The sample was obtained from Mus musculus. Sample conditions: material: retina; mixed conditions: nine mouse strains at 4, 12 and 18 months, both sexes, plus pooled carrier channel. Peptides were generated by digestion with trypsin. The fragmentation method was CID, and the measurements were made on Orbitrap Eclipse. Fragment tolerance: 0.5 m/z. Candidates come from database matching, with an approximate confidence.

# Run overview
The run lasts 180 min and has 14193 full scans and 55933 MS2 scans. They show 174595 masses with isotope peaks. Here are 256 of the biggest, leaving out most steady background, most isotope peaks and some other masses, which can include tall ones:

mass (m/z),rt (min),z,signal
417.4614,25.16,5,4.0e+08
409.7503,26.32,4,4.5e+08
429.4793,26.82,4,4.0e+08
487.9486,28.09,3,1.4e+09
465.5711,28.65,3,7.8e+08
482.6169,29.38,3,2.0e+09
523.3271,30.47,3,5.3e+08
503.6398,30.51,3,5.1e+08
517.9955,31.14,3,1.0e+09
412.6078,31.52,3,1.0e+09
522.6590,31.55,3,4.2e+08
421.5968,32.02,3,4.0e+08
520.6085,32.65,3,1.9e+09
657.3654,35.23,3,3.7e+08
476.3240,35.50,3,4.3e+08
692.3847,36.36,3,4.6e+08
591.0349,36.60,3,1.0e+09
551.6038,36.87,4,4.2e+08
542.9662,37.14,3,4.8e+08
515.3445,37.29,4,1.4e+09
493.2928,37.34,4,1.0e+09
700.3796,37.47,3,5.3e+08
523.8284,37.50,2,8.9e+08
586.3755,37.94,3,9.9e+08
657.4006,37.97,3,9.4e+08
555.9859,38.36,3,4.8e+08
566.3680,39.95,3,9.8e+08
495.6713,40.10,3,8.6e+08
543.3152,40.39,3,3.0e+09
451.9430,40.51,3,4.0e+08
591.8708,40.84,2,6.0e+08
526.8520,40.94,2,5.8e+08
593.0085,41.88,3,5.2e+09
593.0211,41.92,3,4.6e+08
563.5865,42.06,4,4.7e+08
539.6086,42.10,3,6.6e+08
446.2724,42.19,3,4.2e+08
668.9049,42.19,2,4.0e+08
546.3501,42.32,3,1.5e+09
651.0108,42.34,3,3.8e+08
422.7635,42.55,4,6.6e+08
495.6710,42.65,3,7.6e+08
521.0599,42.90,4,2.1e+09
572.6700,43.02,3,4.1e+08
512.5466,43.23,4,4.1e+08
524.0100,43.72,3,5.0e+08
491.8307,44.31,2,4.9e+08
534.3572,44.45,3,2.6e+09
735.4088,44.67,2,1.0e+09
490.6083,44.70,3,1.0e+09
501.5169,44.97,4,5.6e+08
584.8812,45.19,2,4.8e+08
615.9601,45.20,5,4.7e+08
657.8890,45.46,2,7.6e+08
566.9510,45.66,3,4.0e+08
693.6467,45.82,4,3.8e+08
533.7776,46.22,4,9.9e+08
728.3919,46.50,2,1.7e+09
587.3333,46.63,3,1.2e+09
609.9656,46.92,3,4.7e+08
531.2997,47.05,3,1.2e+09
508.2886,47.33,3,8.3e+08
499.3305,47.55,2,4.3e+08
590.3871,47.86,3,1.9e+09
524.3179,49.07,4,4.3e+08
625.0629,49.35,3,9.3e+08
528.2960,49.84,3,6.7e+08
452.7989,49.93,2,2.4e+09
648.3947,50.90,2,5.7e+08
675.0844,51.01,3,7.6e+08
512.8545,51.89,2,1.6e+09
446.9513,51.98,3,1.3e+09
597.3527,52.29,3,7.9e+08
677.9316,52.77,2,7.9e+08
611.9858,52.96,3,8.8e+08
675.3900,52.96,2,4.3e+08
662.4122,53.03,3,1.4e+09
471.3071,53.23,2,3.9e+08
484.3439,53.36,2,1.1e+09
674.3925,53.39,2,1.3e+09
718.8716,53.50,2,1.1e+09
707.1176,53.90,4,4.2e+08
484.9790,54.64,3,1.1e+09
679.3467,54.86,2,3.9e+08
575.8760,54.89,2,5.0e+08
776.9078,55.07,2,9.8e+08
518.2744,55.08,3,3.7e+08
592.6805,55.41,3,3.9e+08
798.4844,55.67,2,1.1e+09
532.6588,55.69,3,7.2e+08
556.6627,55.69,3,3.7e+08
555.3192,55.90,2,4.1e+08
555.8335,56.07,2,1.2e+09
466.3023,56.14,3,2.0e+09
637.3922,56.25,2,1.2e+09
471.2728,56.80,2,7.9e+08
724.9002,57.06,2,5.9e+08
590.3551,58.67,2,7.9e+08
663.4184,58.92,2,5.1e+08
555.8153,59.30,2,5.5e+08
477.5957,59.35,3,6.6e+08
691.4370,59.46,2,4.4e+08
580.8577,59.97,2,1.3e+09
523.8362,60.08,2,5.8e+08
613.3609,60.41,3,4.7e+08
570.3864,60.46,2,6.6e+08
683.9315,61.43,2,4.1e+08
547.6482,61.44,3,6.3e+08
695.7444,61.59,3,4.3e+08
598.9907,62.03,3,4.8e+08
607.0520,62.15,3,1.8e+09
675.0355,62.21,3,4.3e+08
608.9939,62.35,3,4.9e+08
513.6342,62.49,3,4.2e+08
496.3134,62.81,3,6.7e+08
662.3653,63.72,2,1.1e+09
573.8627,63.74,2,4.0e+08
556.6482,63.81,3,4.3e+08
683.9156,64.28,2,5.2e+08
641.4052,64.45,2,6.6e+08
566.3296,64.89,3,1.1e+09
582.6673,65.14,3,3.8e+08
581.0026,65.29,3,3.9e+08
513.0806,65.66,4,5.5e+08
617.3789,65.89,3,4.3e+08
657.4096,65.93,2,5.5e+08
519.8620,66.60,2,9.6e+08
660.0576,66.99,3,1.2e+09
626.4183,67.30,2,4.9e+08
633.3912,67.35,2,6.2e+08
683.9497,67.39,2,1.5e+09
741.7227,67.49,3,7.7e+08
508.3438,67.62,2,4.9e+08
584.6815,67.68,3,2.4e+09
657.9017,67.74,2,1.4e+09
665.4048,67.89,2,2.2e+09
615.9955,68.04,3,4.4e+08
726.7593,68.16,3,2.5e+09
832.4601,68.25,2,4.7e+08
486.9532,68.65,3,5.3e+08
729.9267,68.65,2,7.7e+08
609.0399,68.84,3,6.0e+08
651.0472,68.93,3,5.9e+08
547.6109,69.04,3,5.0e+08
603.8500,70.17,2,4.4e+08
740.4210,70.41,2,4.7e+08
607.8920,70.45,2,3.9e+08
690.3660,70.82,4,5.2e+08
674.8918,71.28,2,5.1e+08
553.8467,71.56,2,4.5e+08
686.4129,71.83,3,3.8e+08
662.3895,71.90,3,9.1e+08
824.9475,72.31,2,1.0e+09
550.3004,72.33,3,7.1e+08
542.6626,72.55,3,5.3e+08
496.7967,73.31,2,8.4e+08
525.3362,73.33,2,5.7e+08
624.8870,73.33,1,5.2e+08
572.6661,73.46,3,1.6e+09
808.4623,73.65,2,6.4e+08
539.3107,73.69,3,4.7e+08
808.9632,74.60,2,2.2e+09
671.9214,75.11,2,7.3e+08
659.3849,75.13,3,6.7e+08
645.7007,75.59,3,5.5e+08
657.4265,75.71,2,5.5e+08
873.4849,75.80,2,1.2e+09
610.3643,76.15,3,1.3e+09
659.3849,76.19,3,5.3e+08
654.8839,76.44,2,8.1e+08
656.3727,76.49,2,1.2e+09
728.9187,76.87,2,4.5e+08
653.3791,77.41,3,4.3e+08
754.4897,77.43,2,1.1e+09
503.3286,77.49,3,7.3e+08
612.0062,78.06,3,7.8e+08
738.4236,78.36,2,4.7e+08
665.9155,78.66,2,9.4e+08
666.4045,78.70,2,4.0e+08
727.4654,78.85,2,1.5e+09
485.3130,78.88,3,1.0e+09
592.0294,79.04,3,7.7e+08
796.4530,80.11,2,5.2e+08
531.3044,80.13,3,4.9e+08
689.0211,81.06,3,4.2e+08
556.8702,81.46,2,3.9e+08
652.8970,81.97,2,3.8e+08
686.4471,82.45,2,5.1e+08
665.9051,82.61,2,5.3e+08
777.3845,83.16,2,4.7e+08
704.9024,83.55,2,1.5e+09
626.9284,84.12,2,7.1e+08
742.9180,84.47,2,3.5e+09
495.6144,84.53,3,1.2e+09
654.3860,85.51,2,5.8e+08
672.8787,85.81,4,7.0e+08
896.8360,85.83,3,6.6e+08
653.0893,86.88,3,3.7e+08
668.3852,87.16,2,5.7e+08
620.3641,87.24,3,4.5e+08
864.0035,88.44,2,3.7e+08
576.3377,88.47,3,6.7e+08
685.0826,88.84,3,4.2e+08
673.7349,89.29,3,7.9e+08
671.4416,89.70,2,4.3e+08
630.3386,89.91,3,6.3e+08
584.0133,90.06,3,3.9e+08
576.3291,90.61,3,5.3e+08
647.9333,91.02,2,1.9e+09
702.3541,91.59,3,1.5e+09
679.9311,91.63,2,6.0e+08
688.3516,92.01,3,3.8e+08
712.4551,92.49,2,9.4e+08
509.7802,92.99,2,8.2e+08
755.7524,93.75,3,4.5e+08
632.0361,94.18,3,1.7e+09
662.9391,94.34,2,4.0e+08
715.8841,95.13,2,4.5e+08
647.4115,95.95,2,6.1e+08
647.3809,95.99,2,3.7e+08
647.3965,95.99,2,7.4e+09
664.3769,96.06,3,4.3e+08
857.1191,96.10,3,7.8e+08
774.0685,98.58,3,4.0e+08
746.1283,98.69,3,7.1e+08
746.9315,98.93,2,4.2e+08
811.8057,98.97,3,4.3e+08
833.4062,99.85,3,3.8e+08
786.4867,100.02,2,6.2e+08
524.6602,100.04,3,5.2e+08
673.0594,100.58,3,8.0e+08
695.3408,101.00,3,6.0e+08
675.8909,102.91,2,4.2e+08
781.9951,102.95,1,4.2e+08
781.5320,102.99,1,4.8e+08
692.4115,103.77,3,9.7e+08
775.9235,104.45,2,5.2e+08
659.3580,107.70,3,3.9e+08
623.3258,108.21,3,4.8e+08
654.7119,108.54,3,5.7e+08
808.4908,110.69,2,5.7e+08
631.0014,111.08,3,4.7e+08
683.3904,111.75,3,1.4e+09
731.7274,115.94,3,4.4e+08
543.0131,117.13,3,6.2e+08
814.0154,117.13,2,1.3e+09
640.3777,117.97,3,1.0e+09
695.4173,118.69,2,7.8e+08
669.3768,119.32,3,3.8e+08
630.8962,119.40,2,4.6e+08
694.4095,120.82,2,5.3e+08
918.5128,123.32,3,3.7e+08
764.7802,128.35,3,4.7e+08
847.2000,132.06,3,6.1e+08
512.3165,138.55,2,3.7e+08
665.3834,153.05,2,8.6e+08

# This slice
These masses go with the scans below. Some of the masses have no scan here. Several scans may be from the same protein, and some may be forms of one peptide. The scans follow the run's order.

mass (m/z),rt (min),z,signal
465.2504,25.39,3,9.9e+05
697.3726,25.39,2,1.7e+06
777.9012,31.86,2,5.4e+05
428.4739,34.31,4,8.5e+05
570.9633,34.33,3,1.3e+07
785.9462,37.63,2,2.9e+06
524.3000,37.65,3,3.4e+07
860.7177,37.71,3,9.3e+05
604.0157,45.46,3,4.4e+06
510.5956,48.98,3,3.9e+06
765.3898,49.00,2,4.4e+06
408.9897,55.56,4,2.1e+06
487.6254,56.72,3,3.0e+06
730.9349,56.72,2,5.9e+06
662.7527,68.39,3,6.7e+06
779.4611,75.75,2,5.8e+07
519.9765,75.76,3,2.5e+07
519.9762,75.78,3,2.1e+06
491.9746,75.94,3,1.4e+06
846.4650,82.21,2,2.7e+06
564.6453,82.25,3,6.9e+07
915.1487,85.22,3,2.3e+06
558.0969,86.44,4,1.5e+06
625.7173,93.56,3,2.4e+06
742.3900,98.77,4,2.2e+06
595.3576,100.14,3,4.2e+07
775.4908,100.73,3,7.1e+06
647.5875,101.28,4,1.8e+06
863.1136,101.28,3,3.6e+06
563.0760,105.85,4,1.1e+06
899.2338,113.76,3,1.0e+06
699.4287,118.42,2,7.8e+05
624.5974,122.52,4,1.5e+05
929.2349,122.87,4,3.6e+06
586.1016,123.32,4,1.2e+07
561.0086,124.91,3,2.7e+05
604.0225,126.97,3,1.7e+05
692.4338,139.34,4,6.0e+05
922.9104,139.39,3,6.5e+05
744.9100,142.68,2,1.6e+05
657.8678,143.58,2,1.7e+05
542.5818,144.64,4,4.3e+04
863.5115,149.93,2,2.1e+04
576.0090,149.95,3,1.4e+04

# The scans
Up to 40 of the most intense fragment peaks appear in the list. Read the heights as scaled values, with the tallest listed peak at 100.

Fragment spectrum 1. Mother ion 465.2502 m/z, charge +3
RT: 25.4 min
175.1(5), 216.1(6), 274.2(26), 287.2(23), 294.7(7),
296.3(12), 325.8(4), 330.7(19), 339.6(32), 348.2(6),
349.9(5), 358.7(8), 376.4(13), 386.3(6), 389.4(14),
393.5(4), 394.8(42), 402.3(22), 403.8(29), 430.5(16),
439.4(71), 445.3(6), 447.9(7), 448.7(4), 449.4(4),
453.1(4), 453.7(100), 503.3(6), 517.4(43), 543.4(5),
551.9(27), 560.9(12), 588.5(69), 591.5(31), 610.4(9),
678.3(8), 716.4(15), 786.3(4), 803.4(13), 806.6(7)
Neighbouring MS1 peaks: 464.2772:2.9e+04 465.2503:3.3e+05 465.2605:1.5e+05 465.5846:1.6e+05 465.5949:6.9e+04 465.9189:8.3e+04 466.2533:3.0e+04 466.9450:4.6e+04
Identified fragments:
y1	175.1
y2	274.2
y3	389.4
y4	517.4
y5	588.5
y5 2+	294.7
y6	716.4
y6 2+	358.7
y7	803.4
y7 2+	402.3
b1	376.4
b3	591.5
b3 2+	296.3
b4	678.3
b5	806.6
b5 2+	403.8
b6 2+	439.4
b7 2+	503.3
b8 2+	560.9
b9 2+	610.4
y6-H2O 2+	349.9
b2-H2O	445.3
b5-H2O 2+	394.8
b6-H2O 2+	430.5
b8-H2O 2+	551.9
Putative peptide: [TMTpro]-ASQSQAQDVR (0.99)
Protein: Isocitrate dehydrogenase [NAD] subunit, mitochondrial (Idh3b, Q91VA7)

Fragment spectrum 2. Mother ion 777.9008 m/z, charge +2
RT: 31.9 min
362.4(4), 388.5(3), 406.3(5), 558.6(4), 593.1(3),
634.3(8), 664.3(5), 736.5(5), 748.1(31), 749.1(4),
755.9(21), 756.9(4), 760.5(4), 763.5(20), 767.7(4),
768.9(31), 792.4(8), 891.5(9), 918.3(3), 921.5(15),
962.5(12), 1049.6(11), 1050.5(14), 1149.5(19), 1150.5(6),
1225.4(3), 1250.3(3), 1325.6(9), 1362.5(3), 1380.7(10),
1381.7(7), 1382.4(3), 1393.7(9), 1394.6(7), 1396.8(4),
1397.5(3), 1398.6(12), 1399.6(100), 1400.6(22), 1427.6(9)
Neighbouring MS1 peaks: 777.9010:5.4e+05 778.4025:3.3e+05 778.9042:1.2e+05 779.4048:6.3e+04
Identified fragments:
y6	664.3
y7	792.4
y8	921.5
y9	1050.5
y10	1149.5
b1	406.3
b3	634.3
b4	763.5
b5	891.5
b6	962.5
b7	1049.6
b8	1150.5
b10	1380.7
parent-H2O 2+	768.9
b10 13C	1381.7
Putative peptide: [TMTpro]-TVEEQASTTER (0.99)
Protein: Cullin-4B (Cul4b, A2A432)

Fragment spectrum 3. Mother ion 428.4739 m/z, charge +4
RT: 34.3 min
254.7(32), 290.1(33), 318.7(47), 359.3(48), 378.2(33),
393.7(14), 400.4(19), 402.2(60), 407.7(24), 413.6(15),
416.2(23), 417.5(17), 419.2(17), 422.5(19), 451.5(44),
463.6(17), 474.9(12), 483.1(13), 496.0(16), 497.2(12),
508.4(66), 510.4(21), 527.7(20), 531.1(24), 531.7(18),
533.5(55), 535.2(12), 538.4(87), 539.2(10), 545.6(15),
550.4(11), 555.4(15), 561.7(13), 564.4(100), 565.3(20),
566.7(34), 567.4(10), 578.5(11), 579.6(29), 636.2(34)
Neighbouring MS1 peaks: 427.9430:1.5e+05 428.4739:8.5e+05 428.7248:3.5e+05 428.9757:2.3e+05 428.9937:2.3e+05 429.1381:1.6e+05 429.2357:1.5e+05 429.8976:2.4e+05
Identified fragments:
y1	451.5
y2	508.4
y3	579.6
y8 2+	538.4
y13 3+	533.5
b6	636.2
b6 2+	318.7
b9 2+	496.0
b10 2+	531.7
b11 2+	566.7
b4 2+ or y2 2+	254.7
Putative peptide: [Acetyl]-AEQHGAPEQAAAGK[TMTpro] (0.99)
Protein: Beta-crystallin B3 (Crybb3, Q9JJU9)

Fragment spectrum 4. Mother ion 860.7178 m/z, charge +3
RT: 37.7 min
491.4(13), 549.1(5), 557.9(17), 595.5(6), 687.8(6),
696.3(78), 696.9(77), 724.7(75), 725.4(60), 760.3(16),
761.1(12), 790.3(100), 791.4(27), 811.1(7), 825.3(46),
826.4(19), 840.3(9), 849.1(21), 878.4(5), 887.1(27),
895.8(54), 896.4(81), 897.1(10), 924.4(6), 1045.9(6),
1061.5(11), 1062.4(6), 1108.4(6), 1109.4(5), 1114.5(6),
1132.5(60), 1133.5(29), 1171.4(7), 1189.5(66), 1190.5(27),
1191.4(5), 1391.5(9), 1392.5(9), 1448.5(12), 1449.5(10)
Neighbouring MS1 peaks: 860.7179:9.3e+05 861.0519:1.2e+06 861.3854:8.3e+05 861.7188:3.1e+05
Identified fragments:
y7	825.3
y8	924.4
y10	1108.4
y13	1391.5
y13 2+	696.3
y14	1448.5
y14 2+	724.7
y15 2+	760.3
y16 2+	811.1
y18 2+	896.4
y21 2+	1045.9
b2	491.4
b5	790.3
b8	1061.5
b9	1132.5
b10	1189.5
b16 2+	878.4
y18-H2O 2+	887.1
b9-H2O	1114.5
b10-H2O	1171.4
b5 13C	791.4
y7 13C	826.4
b8 13C	1062.4
y10 13C	1109.4
b9 13C	1133.5
b10 13C	1190.5
y13 13C	1392.5
y14 13C	1449.5
Putative peptide: [TMTpro]-GEP[Oxidation]GEP[Oxidation]GTAGP[Oxidation]P[Oxidation]GPSVGDEDSM[Oxidation]R (0.30); [TMTpro]-GEP[Oxidation]GEP[Oxidation]GTAGPP[Oxidation]GP[Oxidation]SVGDEDSM[Oxidation]R (0.10)
Too few site-determining ions to place the modification firmly.
Protein: Collagen alpha-2(IV) chain (Col4a2, P08122), if the peptide is right

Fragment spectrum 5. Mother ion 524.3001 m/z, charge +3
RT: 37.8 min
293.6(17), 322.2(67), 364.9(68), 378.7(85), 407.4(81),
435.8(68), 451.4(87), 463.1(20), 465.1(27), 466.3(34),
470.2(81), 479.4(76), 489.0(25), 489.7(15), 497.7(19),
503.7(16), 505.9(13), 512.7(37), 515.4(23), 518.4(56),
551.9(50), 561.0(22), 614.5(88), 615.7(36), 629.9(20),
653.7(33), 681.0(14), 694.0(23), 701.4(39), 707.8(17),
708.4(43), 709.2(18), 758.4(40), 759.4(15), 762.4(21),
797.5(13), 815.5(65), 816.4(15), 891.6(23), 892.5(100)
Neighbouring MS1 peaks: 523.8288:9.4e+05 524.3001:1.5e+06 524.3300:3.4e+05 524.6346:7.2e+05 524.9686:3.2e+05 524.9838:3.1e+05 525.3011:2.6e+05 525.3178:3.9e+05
Identified fragments:
y1	451.4
y2	614.5
y3	701.4
y4	758.4
y5	815.5
y6 2+	465.1
b3 2+	293.6
b4 2+	322.2
b5 2+	378.7
b6 2+	407.4
b7 2+	435.8
b8 2+	479.4
b9 2+	561.0
y5-H2O	797.5
parent-H2O 3+	518.4
y4 13C	759.4
y5 13C	816.4
Putative peptide: [TMTpro]-SHGGLGGSYK[TMTpro] (0.99)
Protein: Beta-crystallin B3 (Crybb3, Q9JJU9)

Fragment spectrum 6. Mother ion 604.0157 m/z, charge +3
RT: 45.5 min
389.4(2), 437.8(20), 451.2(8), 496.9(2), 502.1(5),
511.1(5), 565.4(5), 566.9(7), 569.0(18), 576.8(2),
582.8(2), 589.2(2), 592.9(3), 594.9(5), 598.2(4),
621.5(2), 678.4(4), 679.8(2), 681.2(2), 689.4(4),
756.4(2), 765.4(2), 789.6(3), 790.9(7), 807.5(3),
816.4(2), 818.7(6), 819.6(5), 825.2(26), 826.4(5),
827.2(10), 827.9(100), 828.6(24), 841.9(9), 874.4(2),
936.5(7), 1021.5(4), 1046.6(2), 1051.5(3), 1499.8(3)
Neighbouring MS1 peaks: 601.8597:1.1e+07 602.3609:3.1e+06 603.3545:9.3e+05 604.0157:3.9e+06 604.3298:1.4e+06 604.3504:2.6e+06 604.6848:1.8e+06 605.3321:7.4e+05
Identified fragments:
y1	451.2
y2	565.4
y3	678.4
y4	807.5
y5	936.5
y6	1051.5
b5	874.4
b5 2+	437.8
b6 2+	502.1
b7 2+	566.9
y4-H2O	789.6
parent-H2O 3+	598.2
Putative peptide: [TMTpro]-AIRNDEELNK[TMTpro] (0.99)
Protein: Histone H2AX (H2ax, P27661) (or a close relative)

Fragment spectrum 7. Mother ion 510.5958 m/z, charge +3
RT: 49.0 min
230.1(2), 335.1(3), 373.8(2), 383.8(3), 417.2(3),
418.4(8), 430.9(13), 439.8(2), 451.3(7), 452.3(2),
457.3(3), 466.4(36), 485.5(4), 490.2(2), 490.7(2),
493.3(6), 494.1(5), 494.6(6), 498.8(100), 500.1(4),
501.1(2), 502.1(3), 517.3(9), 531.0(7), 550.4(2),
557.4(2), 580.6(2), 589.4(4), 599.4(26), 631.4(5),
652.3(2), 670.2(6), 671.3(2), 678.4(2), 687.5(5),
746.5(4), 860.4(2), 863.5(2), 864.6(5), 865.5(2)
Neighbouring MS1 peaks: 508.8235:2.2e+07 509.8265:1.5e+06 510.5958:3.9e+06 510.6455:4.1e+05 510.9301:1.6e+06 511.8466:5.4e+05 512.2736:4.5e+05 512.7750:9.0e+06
Identified fragments:
y2	335.1
y4	599.4
y5	670.2
b1	418.4
b3	631.4
b4	746.5
b5	860.4
b5 2+	430.9
b6 2+	466.4
b9 2+	678.4
y5-H2O	652.3
b2 or b7 2+	517.3
y5 13C	671.3
Putative peptide: [TMTpro]-IVNDNATYC[Carbamidomethyl]R (0.99)
Protein: Nucleolar protein 56 (Nop56, Q9D6Z1)

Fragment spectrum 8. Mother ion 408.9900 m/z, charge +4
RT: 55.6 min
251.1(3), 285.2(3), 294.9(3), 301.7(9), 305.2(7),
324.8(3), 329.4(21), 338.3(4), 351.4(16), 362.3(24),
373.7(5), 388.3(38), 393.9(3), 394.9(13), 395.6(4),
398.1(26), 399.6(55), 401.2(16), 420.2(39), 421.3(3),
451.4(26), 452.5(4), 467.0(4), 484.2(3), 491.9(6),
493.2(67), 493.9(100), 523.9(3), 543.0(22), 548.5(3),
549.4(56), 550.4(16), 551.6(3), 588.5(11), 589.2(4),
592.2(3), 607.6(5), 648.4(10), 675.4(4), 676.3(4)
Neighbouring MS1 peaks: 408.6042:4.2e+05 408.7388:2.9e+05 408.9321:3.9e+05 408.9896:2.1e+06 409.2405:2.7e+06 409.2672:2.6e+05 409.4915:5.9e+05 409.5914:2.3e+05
Identified fragments:
y1	451.4
y2	588.5
y3 2+	351.4
y5 2+	493.2
y5 3+	329.4
y6 2+	543.0
y6 3+	362.3
y7 2+	607.6
b2	549.4
b3	648.4
b7 3+	394.9
b1 or y4 2+	420.2
y1 13C	452.5
b2 13C	550.4
Putative peptide: [TMTpro]-DEVFHIHK[TMTpro] (0.99)
Protein: Nck-associated protein 1 (Nckap1, P28660)

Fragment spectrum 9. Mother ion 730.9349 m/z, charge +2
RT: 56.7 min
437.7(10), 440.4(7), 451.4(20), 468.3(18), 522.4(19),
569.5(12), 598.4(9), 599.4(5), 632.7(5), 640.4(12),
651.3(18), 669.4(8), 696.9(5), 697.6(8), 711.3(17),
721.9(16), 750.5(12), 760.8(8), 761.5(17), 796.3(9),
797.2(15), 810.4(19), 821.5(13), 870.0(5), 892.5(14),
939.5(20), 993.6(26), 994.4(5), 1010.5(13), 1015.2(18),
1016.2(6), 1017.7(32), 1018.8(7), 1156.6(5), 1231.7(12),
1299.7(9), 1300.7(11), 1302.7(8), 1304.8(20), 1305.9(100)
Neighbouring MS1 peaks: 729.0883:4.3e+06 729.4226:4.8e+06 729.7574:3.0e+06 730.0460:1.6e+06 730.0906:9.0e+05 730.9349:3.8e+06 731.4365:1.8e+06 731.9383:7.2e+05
Identified fragments:
y1	451.4
y2	522.4
y3	651.3
y4	750.5
y5	821.5
y6	892.5
y7	993.6
b1	468.3
b2	569.5
b3	640.4
b4	711.3
b5	810.4
b6	939.5
b7	1010.5
a1	440.4
parent-H2O 2+	721.9
y7 13C	994.4
Putative peptide: [TMTpro]-YTAAVEAK[TMTpro] (0.99)
Protein: Prohibitin-2 (Phb2, O35129)

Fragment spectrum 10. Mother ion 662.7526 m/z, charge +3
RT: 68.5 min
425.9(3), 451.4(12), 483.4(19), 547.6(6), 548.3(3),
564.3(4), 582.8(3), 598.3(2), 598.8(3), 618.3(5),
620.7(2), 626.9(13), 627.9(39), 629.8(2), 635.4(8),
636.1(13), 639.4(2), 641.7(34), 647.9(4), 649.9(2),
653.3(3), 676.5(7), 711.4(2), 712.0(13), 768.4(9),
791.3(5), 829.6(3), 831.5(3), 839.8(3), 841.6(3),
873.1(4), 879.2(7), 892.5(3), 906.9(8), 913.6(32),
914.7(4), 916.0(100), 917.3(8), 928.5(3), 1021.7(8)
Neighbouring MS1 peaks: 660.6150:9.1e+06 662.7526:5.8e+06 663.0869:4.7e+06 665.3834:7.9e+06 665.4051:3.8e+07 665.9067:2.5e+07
Identified fragments:
y1	451.4
y2	564.3
y3	635.4
y6	892.5
y7	1021.7
b3 2+	483.4
b5 2+	598.3
b6 2+	626.9
b7 2+	676.5
b8 2+	712.0
b9 2+	768.4
Putative peptide: [TMTpro]-K[TMTpro]LDETGVALK[TMTpro] (0.99)
Protein: DNA topoisomerase 2-beta (Top2b, Q64511)

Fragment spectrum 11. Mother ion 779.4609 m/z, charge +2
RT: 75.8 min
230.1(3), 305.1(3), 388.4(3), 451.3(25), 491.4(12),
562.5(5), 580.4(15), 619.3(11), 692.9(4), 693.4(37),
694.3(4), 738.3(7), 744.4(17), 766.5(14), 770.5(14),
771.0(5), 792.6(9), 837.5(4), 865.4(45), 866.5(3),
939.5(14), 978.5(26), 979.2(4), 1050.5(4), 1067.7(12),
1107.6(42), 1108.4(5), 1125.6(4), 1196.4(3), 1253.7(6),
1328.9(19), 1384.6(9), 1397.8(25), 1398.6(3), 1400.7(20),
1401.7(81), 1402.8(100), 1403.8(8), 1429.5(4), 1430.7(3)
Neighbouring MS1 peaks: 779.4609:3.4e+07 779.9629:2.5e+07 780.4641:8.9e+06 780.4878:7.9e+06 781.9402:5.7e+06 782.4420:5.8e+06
Identified fragments:
y1	451.3
y2	580.4
y3	693.4
y4	792.6
y5	939.5
y6	1067.7
b2	491.4
b3	619.3
b4	766.5
b5	865.4
b6	978.5
b7	1107.6
y2-H2O	562.5
y6-NH3	1050.5
a4	738.3
a5	837.5
parent-H2O 2+	770.5
y3 13C	694.3
b5 13C	866.5
b7 13C	1108.4
Putative peptide: [TMTpro]-GEQFVLEK[TMTpro] (0.99)
Protein: Beta-crystallin B3 (Crybb3, Q9JJU9)

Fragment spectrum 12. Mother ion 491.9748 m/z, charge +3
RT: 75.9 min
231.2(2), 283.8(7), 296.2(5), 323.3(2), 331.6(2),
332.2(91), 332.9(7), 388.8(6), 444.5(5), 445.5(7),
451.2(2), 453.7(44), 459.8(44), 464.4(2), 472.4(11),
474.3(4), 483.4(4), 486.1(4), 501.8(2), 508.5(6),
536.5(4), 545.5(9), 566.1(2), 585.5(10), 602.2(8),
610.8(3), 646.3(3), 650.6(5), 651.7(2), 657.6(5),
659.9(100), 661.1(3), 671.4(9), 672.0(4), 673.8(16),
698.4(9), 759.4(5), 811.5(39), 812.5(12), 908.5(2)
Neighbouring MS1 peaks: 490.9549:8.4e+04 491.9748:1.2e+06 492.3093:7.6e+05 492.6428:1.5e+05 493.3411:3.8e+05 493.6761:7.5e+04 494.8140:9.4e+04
Identified fragments:
y4	472.4
y5	585.5
y6	698.4
y7	811.5
b1 2+	231.2
b3 2+	332.2
b4 2+	388.8
b5 2+	445.5
b6 2+	501.8
b7 2+	545.5
b9 3+	453.7
b3-NH3	646.3
b4-NH3	759.4
b9-NH3 2+ or b9-H2O 2+	671.4
y7 13C	812.5
Putative peptide: [TMTpro]-RSDILLSLRP (0.99)
Protein: Beta-crystallin B3 (Crybb3, Q9JJU9)

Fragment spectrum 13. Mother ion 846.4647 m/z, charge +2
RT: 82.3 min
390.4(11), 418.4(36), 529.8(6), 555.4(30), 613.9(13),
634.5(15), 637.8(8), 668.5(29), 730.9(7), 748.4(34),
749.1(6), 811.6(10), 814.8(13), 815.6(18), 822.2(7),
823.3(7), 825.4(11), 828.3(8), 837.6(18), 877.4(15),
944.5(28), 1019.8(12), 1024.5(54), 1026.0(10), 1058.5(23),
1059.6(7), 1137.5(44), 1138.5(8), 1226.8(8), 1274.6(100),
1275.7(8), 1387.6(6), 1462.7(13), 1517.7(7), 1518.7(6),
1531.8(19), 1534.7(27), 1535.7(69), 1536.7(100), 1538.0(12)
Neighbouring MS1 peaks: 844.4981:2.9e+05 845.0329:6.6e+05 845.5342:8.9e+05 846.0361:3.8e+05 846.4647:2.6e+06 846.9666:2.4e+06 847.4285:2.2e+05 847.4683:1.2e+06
Identified fragments:
y6	634.5
y7	748.4
y8	877.4
y9	1024.5
y10	1137.5
y11	1274.6
y11 2+	637.8
b1	418.4
b2	555.4
b3	668.5
b4	815.6
b5	944.5
b6	1058.5
b6 2+	529.8
b8	1226.8
b8 2+	613.9
b10 2+	730.9
b11	1517.7
a1	390.4
parent-H2O 2+	837.6
b6 13C	1059.6
y10 13C	1138.5
y11 13C	1275.7
b11 13C	1518.7
Putative peptide: [TMTpro]-LHLFENPAFSGR (0.99)
Protein: Beta-crystallin B3 (Crybb3, Q9JJU9)

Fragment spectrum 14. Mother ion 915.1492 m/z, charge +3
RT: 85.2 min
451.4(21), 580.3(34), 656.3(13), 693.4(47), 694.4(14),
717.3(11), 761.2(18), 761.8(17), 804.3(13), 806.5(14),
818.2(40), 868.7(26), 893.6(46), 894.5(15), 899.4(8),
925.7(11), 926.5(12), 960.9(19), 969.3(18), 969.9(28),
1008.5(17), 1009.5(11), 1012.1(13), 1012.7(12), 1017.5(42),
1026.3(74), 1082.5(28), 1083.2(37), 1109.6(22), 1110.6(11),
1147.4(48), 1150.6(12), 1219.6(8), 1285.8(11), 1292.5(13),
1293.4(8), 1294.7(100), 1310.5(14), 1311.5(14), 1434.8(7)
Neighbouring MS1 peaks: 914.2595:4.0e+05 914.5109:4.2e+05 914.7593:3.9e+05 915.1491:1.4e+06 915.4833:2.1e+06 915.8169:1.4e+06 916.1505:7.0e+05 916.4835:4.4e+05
Identified fragments:
y1	451.4
y2	580.3
y3	693.4
y4	806.5
y5	893.6
y6	1008.5
y7	1109.6
y10 2+	717.3
b7	1150.6
b8	1310.5
b8 2+	656.3
b10 2+	761.2
b11 2+	818.2
b12 2+	868.7
b13 2+	925.7
b14 2+	969.9
b15 2+	1026.3
b16 2+	1082.5
b17 2+	1147.4
b8-H2O	1292.5
b14-NH3 2+ or b14-H2O 2+	960.9
b15-H2O 2+ or b15-NH3 2+	1017.5
y3 13C	694.4
y5 13C	894.5
y6 13C	1009.5
y7 13C	1110.6
b8-H2O 13C	1293.4
b8 13C	1311.5
Putative peptide: [TMTpro]-RC[Carbamidomethyl]ELSAEC[Carbamidomethyl]PNLTDSLLEK[TMTpro] (0.99)
Protein: Beta-crystallin B3 (Crybb3, Q9JJU9)

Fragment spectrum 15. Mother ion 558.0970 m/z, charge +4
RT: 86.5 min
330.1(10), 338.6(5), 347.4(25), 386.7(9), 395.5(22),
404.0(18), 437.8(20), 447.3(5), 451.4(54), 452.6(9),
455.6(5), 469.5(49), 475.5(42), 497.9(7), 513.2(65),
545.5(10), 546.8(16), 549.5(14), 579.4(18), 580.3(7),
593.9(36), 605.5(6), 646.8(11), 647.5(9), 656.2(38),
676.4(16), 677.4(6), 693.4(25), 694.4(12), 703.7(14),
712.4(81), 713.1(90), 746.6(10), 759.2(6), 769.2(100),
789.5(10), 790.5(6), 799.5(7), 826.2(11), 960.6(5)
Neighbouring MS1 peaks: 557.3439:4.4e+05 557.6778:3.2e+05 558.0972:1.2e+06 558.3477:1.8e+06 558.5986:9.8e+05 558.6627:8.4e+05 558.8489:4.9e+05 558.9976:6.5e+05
Identified fragments:
y1	451.4
y9 2+	712.4
b2	475.5
b4	693.4
b5 2+	404.0
a2	447.3
b4 13C	694.4
Putative peptide: [TMTpro]-AVAFLQRPRGLTYK[TMTpro] picked at isotope +1 (0.70)
Protein: Trifunctional purine biosynthetic protein adenosine-3 (Gart, Q64737), if the peptide is right

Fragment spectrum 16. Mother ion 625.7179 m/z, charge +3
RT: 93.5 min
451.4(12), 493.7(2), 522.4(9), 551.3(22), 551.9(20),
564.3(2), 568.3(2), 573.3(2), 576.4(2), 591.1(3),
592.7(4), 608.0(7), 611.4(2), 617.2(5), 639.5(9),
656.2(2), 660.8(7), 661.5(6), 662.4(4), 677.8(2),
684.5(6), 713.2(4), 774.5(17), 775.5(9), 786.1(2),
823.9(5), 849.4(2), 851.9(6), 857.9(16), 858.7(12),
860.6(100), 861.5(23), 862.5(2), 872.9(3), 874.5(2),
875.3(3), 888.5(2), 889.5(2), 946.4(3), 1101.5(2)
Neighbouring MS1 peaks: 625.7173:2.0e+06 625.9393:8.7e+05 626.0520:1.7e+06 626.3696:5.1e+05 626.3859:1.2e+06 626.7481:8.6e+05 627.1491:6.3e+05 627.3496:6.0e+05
Identified fragments:
y1	451.4
y2	564.3
y3	661.5
y4	774.5
y5	889.5
b6 2+	551.3
b7 2+	608.0
b9 2+	713.2
a2	576.4
y3 13C	662.4
y4 13C	775.5
Putative peptide: [TMTpro]-WLRPEDLPIK[TMTpro] (0.99)
Protein: Serine--tRNA ligase, cytoplasmic (Sars1, P26638)

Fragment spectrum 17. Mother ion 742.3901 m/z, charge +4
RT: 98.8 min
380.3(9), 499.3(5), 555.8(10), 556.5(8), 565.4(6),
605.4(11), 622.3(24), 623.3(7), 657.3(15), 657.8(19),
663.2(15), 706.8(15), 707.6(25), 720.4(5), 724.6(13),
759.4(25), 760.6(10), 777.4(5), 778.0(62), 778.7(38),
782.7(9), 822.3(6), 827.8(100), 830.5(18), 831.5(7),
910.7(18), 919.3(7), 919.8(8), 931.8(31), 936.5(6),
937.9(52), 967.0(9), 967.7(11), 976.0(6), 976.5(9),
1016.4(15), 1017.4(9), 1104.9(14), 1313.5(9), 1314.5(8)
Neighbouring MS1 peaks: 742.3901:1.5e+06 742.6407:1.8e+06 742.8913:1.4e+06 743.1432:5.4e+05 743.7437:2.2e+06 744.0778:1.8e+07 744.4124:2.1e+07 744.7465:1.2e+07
Identified fragments:
y5	622.3
y6	759.4
y6 2+	380.3
y7	830.5
y8	1016.4
y11	1313.5
y11 2+	657.8
y12 2+	706.8
y14 2+	822.3
b3 2+	499.3
b4 2+	555.8
b5 2+	605.4
b6 2+	663.2
b7 2+	720.4
b8 2+	778.0
b9 2+	827.8
b12 2+	976.0
b14 2+	1104.9
b15 3+	782.7
b19 3+	931.8
b11-H2O 2+	910.7
b12-H2O 2+	967.0
b11 2+ or y16-H2O 2+	919.8
y5 13C	623.3
y7 13C	831.5
y8 13C	1017.4
y11 13C	1314.5
Putative peptide: [TMTpro]-K[TMTpro]MEIVDDDVPSLWAHGFQDR (0.99)
Protein: Beta-crystallin B3 (Crybb3, Q9JJU9)

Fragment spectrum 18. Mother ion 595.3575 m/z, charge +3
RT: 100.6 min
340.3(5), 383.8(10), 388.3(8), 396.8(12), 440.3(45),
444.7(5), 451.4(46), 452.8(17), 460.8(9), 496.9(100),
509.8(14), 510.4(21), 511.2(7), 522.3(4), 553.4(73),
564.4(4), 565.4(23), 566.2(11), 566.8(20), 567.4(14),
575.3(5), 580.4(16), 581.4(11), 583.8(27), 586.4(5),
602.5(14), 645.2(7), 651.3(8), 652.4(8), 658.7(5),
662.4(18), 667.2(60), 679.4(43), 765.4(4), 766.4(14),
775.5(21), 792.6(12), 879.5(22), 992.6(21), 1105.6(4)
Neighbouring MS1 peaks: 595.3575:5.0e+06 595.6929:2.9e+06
Identified fragments:
y1	451.4
y2	565.4
y3	679.4
y3 2+	340.3
y4	792.6
y4 2+	396.8
y6 2+	509.8
b4	766.4
b4 2+	383.8
b5	879.5
b5 2+	440.3
b6	992.6
b6 2+	496.9
b7	1105.6
b7 2+	553.4
b9 2+	667.2
y3-NH3	662.4
y4-NH3	775.5
Putative peptide: [TMTpro]-EGFQLLLNNK[TMTpro] (0.90)
Protein: Regulator of microtubule dynamics protein 3 (Rmdn3, Q3UJU9)

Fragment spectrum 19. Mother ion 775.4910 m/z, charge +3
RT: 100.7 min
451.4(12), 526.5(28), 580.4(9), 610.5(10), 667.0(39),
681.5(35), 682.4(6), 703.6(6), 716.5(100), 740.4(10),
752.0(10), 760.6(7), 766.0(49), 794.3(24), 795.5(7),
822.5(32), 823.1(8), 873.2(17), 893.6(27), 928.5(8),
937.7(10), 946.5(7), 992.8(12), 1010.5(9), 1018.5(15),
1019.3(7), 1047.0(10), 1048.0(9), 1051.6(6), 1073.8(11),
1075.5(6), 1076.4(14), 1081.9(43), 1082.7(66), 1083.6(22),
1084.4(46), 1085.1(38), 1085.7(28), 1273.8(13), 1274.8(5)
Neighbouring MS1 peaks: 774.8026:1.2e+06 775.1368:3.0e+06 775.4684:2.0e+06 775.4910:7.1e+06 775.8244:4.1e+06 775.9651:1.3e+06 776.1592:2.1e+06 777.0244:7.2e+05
Identified fragments:
y1	451.4
y2	580.4
y3	681.5
y4	794.3
y5	893.6
y6	992.8
y9	1273.8
y11 2+	946.5
b3	1051.6
b3 2+	526.5
b5 2+	610.5
b6 2+	667.0
b7 2+	716.5
b8 2+	766.0
b9 2+	822.5
b10 2+	873.2
b11-H2O 2+	928.5
b11 2+ or y11-H2O 2+	937.7
y3 13C	682.4
y4 13C	795.5
y9 13C	1274.8
Putative peptide: [TMTpro]-QWK[TMTpro]PALVVLTEK[TMTpro] (0.99)
Protein: Beta-1-syntrophin (Sntb1, Q99L88)

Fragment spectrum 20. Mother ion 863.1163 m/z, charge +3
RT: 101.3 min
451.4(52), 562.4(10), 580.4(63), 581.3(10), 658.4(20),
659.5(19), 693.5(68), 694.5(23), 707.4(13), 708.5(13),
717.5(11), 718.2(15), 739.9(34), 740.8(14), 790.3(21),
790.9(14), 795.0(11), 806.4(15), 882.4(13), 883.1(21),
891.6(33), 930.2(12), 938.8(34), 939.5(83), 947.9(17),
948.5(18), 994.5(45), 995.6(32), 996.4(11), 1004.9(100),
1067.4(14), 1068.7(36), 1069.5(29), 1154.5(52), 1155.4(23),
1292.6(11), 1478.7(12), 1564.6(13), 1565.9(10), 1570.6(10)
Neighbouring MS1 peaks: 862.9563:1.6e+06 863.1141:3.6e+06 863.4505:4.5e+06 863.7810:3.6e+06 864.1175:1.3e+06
Against scan 14, this peptide measures about 156.10 Da lighter. Recurring here: that scan's y1, y2, y3, y4 and y10 2+. Shifted by that mass, divided by the ion's charge: that scan's b7 to 994.5 (b6 here), b8 to 1154.5 (b7 here), b11 2+ to 739.9 (b10 2+ here), b12 2+ to 790.3 (b11 2+ here), b14 2+ to 891.6 (b13 2+ here).
Identified fragments:
y1	451.4
y2	580.4
y3	693.5
y4	806.4
y10 2+	717.5
b3	707.4
b6	994.5
b7	1154.5
b10	1478.7
b10 2+	739.9
b11 2+	790.3
b13 2+	891.6
b14 2+	947.9
b15 2+	1004.9
y2-H2O	562.4
b13-H2O 2+	882.4
b14-H2O 2+	938.8
y2 13C	581.3
y3 13C	694.5
b6 13C	995.6
b7 13C	1155.4
Putative peptide: [TMTpro]-C[Carbamidomethyl]ELSAEC[Carbamidomethyl]PNLTDSLLEK[TMTpro] (0.99)
Protein: Beta-crystallin B3 (Crybb3, Q9JJU9)

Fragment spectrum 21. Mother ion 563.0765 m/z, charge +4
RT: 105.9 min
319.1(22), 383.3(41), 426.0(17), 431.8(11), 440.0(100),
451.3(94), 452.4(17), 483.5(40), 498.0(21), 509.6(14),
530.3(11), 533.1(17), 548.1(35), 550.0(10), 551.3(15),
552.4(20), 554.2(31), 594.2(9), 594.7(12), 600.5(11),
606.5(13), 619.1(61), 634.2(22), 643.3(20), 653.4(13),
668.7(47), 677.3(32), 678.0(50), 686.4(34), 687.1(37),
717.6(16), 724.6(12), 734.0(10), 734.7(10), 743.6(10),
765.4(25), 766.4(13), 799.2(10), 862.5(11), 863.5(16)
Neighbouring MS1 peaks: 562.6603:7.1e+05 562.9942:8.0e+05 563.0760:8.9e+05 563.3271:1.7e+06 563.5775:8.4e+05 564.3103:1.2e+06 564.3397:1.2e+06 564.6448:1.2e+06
Identified fragments:
y1	451.3
y2	552.4
y3	653.4
y4	724.6
y9 2+	643.3
y10 2+	686.4
b4	765.4
b8 2+	606.5
b12 2+	799.2
b7-H2O 2+	548.1
y1 13C	452.4
b4 13C	766.4
Putative peptide: [TMTpro]-GFQQISFVNSIATTK[TMTpro] (0.99)
Protein: DNA topoisomerase 2-beta (Top2b, Q64511)

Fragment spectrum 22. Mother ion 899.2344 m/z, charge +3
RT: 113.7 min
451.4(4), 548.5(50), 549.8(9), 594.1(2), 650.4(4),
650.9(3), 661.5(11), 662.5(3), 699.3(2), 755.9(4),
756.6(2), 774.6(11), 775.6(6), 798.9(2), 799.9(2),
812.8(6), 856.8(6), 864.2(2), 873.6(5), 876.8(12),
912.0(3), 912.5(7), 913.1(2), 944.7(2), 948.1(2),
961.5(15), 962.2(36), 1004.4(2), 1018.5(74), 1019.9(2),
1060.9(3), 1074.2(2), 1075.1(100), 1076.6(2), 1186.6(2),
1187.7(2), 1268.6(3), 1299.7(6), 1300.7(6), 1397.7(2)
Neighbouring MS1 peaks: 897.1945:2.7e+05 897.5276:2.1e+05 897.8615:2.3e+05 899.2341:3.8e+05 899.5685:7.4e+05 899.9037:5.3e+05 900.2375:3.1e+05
Identified fragments:
y1	451.4
y2	548.5
y5	873.6
y6	944.7
b13 2+	812.8
b14 2+	876.8
b18 2+	1075.1
y3 or b3	661.5
y4 or b4	774.6
y16 2+ or b16 2+	961.5
y17 2+ or b17 2+	1018.5
Putative peptide: [TMTpro]-RVTIAQGGVLPNIQAVLLPK[TMTpro] (0.98)
Protein: Histone H2A type 1-B (H2ac4, C0HKE1) (or a close relative)

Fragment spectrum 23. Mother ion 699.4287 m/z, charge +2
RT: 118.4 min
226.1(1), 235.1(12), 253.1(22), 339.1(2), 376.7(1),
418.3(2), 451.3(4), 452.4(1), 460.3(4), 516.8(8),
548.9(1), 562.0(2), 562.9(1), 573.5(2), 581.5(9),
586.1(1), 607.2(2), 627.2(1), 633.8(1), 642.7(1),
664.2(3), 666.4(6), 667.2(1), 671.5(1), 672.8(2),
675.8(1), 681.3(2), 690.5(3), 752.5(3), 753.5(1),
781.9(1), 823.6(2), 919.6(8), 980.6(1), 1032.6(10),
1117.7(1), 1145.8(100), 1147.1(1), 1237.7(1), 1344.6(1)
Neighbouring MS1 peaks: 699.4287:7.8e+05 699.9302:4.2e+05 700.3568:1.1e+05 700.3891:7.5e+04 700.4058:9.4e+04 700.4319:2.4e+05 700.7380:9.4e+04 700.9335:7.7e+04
Identified fragments:
y2	253.1
b1	418.3
b2	581.5
b5	919.6
b6	1032.6
b7	1145.8
y2-H2O	235.1
a3	666.4
parent-H2O 2+	690.5
Putative peptide: [TMTpro]-LYLPQLIPH (0.99)
Protein: Serine/threonine-protein kinase mTOR (Mtor, Q9JLN9)

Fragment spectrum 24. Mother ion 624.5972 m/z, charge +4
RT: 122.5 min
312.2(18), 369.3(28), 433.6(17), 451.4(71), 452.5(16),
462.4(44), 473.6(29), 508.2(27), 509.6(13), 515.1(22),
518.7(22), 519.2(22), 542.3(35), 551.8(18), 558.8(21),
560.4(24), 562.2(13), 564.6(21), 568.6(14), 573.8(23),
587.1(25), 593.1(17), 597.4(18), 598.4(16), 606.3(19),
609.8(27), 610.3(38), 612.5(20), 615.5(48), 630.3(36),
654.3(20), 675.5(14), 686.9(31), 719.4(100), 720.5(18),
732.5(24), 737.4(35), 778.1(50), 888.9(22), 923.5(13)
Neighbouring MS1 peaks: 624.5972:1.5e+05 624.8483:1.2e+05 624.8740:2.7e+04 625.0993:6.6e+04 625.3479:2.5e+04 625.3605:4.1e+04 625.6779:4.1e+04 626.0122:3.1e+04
Identified fragments:
y1	451.4
y2	508.2
y3 2+	312.2
y4	737.4
y4 2+	369.3
y5	923.5
y5 2+	462.4
y9 2+	675.5
y10 2+	732.5
y13 2+	888.9
b4	719.4
b8 2+	573.8
b9 2+	630.3
b10 2+	686.9
y3-NH3	606.3
b12-H2O 2+	778.1
y1 13C	452.5
b4 13C	720.5
Putative peptide: [TMTpro]-VSIDPESNIISIWNN[Deamidated]GK[TMTpro] (0.90); [TMTpro]-VSIDPESNIISIWN[Deamidated]NGK[TMTpro] (0.05)
Too few site-determining ions to place the modification firmly.
Protein: DNA topoisomerase 2-beta (Top2b, Q64511)

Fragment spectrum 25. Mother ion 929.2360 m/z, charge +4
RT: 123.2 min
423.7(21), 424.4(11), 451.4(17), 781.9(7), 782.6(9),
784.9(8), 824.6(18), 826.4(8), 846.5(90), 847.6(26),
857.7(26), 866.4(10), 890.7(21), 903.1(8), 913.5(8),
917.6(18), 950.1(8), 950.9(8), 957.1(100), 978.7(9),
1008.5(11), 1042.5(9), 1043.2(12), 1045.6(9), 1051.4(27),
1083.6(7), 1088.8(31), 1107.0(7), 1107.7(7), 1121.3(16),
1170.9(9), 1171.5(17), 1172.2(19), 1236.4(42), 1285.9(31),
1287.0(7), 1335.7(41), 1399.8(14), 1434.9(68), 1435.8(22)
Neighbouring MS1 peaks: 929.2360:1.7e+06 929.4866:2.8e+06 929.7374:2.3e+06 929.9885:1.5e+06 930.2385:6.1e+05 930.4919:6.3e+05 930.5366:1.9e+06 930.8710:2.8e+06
Identified fragments:
y1	451.4
y5	846.5
y5 2+	423.7
y6	917.6
y7	1045.6
b10 2+	782.6
b11 2+	826.4
b13 2+	950.1
b14 2+	978.7
b16 2+	1042.5
b17 2+	1107.0
b18 2+	1171.5
b19 2+	1236.4
b20 2+	1285.9
b23 2+	1434.9
y5 13C	847.6
Putative peptide: [TMTpro]-FMEYPHFPPLSTFGGAEEEVVQAPQGIK[TMTpro] (0.90)
Protein: LBH domain containing 1 (Lbhd1, A0A087WPA0)

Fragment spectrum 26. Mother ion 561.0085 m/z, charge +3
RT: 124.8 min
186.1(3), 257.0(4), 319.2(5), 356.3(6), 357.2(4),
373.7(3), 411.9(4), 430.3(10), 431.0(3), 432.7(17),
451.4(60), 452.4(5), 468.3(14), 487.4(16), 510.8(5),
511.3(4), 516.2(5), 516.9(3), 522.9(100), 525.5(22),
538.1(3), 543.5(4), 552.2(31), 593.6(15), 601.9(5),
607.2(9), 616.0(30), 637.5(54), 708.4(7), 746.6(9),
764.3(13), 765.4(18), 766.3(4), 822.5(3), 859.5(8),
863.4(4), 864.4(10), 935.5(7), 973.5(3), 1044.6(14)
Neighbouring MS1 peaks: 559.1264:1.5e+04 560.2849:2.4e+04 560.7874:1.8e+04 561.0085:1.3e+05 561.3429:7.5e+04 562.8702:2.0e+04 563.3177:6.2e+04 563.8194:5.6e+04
Identified fragments:
y1	451.4
y2	637.5
y2 2+	319.2
y3	708.4
y4	822.5
y4 2+	411.9
y5	935.5
y5 2+	468.3
b4	746.6
b4 2+	373.7
b5	859.5
b5 2+	430.3
b6	973.5
b6 2+	487.4
b7	1044.6
b7 2+	522.9
b8 2+	616.0
y1 13C	452.4
Putative peptide: [TMTpro]-LWAALNAWK[TMTpro] (0.99)
Protein: Grancalcin (Gca, Q8VC88)

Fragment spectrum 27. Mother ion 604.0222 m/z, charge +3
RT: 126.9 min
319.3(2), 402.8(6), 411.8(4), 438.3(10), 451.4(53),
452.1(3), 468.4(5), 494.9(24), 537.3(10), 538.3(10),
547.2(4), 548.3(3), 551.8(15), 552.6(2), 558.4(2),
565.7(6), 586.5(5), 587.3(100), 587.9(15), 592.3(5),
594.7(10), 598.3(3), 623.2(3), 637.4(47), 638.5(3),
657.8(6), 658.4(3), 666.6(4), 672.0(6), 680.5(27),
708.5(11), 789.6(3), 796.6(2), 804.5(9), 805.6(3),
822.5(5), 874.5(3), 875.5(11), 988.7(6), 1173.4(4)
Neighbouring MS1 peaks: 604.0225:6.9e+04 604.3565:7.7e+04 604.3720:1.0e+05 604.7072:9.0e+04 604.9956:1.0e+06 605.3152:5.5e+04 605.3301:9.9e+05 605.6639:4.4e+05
Against scan 26, the neutral mass is about 129.04 Da heavier. Recurring here: scan 26's y1, y2, y2 2+, y3, y4, y4 2+ and y5 2+. Shifted by that mass, divided by the ion's charge: scan 26's b4 to 875.5 (b5 here), b4 2+ to 438.3 (b5 2+ here), b5 to 988.7 (b6 here), b5 2+ to 494.9 (b6 2+ here), b6 2+ to 551.8 (b7 2+ here).
Identified fragments:
y1	451.4
y2	637.4
y2 2+	319.3
y3	708.5
y4	822.5
y4 2+	411.8
y5 2+	468.4
b4	804.5
b5	875.5
b5 2+	438.3
b6	988.7
b6 2+	494.9
b7 2+	551.8
b8 2+	587.3
b9 2+	680.5
y2 13C	638.5
b4 13C	805.6
Putative peptide: [TMTpro]-ELWAALNAWK[TMTpro] (0.99)
Protein: Grancalcin (Gca, Q8VC88)

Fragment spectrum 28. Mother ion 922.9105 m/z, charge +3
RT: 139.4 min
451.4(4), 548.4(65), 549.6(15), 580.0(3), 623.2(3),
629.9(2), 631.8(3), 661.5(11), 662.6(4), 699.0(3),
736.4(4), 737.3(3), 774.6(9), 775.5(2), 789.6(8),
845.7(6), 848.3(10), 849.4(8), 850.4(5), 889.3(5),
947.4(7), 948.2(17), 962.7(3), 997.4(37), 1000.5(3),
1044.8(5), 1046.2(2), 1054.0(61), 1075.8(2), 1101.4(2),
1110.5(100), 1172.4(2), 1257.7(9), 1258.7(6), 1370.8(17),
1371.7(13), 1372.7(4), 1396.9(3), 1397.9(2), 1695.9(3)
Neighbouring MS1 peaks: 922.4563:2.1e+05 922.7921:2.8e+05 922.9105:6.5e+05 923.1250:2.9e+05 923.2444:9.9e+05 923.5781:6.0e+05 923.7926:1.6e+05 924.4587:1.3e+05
Identified fragments:
y1	451.4
y2	548.4
y3	661.5
y4	774.6
y10	1396.9
y10 2+	699.0
b6	845.7
b11	1257.7
b12	1370.8
b15 2+	848.3
b18 2+	997.4
b19 2+	1054.0
b20 2+	1110.5
b20-H2O 2+	1101.4
y2 13C	549.6
y3 13C	662.6
y4 13C	775.5
b11 13C	1258.7
b12 13C	1371.7
y10 13C	1397.9
Putative peptide: [TMTpro]-LGGVTIAQGGVLPNIQAVLLPK[TMTpro] (0.90)
Protein: Histone H2AX (H2ax, P27661) (or a close relative)

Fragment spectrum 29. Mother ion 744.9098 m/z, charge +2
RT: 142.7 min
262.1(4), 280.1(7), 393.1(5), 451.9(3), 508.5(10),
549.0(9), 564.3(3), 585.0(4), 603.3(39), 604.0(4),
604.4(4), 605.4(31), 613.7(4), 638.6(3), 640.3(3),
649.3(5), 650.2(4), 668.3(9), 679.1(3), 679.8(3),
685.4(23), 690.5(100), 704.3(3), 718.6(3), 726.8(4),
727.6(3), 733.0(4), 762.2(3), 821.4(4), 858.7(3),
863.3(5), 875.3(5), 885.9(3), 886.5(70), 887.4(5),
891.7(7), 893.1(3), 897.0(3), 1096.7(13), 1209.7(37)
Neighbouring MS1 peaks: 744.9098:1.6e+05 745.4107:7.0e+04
Identified fragments:
y2	280.1
y3	393.1
y5	603.3
y7	821.4
b3	668.3
b5	886.5
b7	1096.7
b8	1209.7
y2-H2O	262.1
a3	640.3
b5 13C	887.4
Putative peptide: [TMTpro]-YSIAFPLLC[Carbamidomethyl]T (0.85)
Protein: Nck-associated protein 1 (Nckap1, P28660)

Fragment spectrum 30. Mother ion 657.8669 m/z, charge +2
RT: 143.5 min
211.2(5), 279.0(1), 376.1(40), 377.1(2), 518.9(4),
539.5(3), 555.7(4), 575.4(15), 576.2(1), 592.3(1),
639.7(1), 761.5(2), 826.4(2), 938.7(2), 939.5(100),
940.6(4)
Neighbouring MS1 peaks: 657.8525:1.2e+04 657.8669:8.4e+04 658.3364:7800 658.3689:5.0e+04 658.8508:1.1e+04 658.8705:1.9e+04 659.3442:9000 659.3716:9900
Identified fragments: no ion series assigned
Putative peptide: unknown

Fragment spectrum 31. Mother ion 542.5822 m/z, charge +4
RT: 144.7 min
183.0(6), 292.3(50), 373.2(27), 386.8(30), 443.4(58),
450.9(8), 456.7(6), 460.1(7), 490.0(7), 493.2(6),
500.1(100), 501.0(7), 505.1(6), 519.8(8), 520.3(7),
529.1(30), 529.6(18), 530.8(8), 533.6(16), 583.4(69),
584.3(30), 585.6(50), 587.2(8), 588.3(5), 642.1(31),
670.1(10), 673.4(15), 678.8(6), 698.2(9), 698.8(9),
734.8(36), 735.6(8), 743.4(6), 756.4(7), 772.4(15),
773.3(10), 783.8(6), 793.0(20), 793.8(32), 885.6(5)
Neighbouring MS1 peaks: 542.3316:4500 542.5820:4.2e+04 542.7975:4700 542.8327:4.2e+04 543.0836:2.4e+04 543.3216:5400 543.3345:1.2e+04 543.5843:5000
Identified fragments:
y3	373.2
y5	583.4
y5 2+	292.3
y8 2+	456.7
y11 2+	585.6
y12 2+	642.1
y13 2+	698.8
b4	673.4
b5	772.4
b5 2+	386.8
b6	885.6
b6 2+	443.4
b7 2+	500.1
b12 2+	743.4
b13 2+	793.0
b11-H2O 2+	670.1
b12-H2O 2+	734.8
y5 13C	584.3
Putative peptide: [TMTpro]-LSPAVLLSGLTEVPIPTR (0.99)
Protein: Electroneutral sodium bicarbonate exchanger 1 (Slc4a8, Q8JZR6)

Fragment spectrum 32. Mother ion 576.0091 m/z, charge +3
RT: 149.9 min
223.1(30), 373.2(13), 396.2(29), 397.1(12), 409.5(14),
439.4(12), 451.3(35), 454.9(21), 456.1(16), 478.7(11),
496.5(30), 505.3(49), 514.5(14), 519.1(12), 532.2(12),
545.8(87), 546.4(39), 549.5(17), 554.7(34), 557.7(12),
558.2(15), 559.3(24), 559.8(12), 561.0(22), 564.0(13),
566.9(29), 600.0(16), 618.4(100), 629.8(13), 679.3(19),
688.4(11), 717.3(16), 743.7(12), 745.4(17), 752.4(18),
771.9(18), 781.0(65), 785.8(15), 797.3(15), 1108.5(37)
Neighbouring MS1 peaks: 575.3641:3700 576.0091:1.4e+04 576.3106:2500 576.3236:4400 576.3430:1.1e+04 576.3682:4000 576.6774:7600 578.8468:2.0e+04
Identified fragments:
y2	223.1
y6	618.4
y7	717.3
b2	519.1
b4	745.4
b5 2+	454.9
b6 2+	505.3
b7	1108.5
b7 2+	554.7
b10 2+	688.4
b11 2+	752.4
b12 2+	781.0
b6-H2O 2+	496.5
b7-H2O 2+	545.8
b9-H2O 2+	629.8
b12-H2O 2+	771.9
Putative peptide: [TMTpro]-TLLLYTVPAVQGF (0.90)
Protein: Serine/threonine-protein kinase mTOR (Mtor, Q9JLN9)

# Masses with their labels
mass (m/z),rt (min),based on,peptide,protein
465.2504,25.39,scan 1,[TMTpro]-ASQSQAQDVR,Idh3b
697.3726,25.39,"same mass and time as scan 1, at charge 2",[TMTpro]-ASQSQAQDVR,Idh3b
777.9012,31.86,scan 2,[TMTpro]-TVEEQASTTER,Cul4b
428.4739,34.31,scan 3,[Acetyl]-AEQHGAPEQAAAGK[TMTpro],Crybb3
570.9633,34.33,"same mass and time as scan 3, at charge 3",[Acetyl]-AEQHGAPEQAAAGK[TMTpro],Crybb3
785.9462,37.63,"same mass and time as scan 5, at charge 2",[TMTpro]-SHGGLGGSYK[TMTpro],Crybb3
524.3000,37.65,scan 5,[TMTpro]-SHGGLGGSYK[TMTpro],Crybb3
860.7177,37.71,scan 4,[TMTpro]-GEP[Oxidation]GEP[Oxidation]GTAGP[Oxidation]P[Oxidation]GPSVGDEDSM[Oxidation]R (only a guess),"Col4a2, if the peptide is right"
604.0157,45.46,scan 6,[TMTpro]-AIRNDEELNK[TMTpro],H2ax (or a close relative)
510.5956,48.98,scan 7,[TMTpro]-IVNDNATYC[Carbamidomethyl]R,Nop56
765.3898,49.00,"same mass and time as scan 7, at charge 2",[TMTpro]-IVNDNATYC[Carbamidomethyl]R,Nop56
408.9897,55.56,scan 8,[TMTpro]-DEVFHIHK[TMTpro],Nckap1
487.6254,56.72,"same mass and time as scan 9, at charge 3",[TMTpro]-YTAAVEAK[TMTpro],Phb2
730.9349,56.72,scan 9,[TMTpro]-YTAAVEAK[TMTpro],Phb2
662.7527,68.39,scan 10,[TMTpro]-K[TMTpro]LDETGVALK[TMTpro],Top2b
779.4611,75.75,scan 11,[TMTpro]-GEQFVLEK[TMTpro],Crybb3
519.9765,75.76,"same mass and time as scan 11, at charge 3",[TMTpro]-GEQFVLEK[TMTpro],Crybb3
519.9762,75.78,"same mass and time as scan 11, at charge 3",[TMTpro]-GEQFVLEK[TMTpro],Crybb3
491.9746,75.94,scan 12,[TMTpro]-RSDILLSLRP,Crybb3
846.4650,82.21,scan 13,[TMTpro]-LHLFENPAFSGR,Crybb3
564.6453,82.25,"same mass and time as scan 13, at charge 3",[TMTpro]-LHLFENPAFSGR,Crybb3
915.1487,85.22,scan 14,[TMTpro]-RC[Carbamidomethyl]ELSAEC[Carbamidomethyl]PNLTDSLLEK[TMTpro],Crybb3
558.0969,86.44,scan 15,[TMTpro]-AVAFLQRPRGLTYK[TMTpro] picked at isotope +1 (uncertain),"Gart, if the peptide is right"
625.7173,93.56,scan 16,[TMTpro]-WLRPEDLPIK[TMTpro],Sars1
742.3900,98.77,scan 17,[TMTpro]-K[TMTpro]MEIVDDDVPSLWAHGFQDR,Crybb3
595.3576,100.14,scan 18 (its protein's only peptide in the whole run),[TMTpro]-EGFQLLLNNK[TMTpro],Rmdn3 (rests on one peptide)
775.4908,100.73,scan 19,[TMTpro]-QWK[TMTpro]PALVVLTEK[TMTpro],Sntb1
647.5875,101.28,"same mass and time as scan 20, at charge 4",[TMTpro]-C[Carbamidomethyl]ELSAEC[Carbamidomethyl]PNLTDSLLEK[TMTpro],Crybb3
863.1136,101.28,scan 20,[TMTpro]-C[Carbamidomethyl]ELSAEC[Carbamidomethyl]PNLTDSLLEK[TMTpro],Crybb3
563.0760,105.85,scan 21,[TMTpro]-GFQQISFVNSIATTK[TMTpro],Top2b
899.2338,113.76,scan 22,[TMTpro]-RVTIAQGGVLPNIQAVLLPK[TMTpro],H2ac4 (or a close relative)
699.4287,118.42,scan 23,[TMTpro]-LYLPQLIPH,Mtor
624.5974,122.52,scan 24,[TMTpro]-VSIDPESNIISIWNN[Deamidated]GK[TMTpro] (site uncertain),Top2b
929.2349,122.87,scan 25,[TMTpro]-FMEYPHFPPLSTFGGAEEEVVQAPQGIK[TMTpro],Lbhd1
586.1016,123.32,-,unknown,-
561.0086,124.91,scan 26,[TMTpro]-LWAALNAWK[TMTpro],Gca
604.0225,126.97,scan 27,[TMTpro]-ELWAALNAWK[TMTpro],Gca
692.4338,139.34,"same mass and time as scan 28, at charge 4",[TMTpro]-LGGVTIAQGGVLPNIQAVLLPK[TMTpro],H2ax (or a close relative)
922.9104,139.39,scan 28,[TMTpro]-LGGVTIAQGGVLPNIQAVLLPK[TMTpro],H2ax (or a close relative)
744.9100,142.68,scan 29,[TMTpro]-YSIAFPLLC[Carbamidomethyl]T,Nckap1
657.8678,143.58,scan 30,unknown,-
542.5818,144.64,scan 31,[TMTpro]-LSPAVLLSGLTEVPIPTR,Slc4a8
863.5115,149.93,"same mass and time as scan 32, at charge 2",[TMTpro]-TLLLYTVPAVQGF,Mtor
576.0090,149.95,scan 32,[TMTpro]-TLLLYTVPAVQGF,Mtor

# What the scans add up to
- Scans 3, 5, 11, 12, 13, 14, 17 and 20: 8 peptides of Beta-crystallin B3 (Crybb3, Q9JJU9). These scans cover residues 2-25, 38-55, 76-83, 97-106 and 116-147 of its 211 residues.
- Scans 6 and 28: 2 peptides of Histone H2AX (H2ax, P27661). These scans cover residues 87-96 and 98-119 of its 143 residues. Each could also come from a close relative.
- Scans 8 and 29: 2 peptides of Nck-associated protein 1 (Nckap1, P28660). These scans cover residues 298-305 and 565-574 of its 1128 residues.
- Scans 10, 21 and 24: 3 peptides of DNA topoisomerase 2-beta (Top2b, Q64511). These scans cover residues 116-132, 287-296 and 316-330 of its 1612 residues.
- Scans 23 and 32: 2 peptides of Serine/threonine-protein kinase mTOR (Mtor, Q9JLN9). These scans cover residues 1069-1077 and 1876-1888 of its 2549 residues.
- Scans 26 and 27: 2 peptides of Grancalcin (Gca, Q8VC88). These scans cover residues 119-128 of its 220 residues.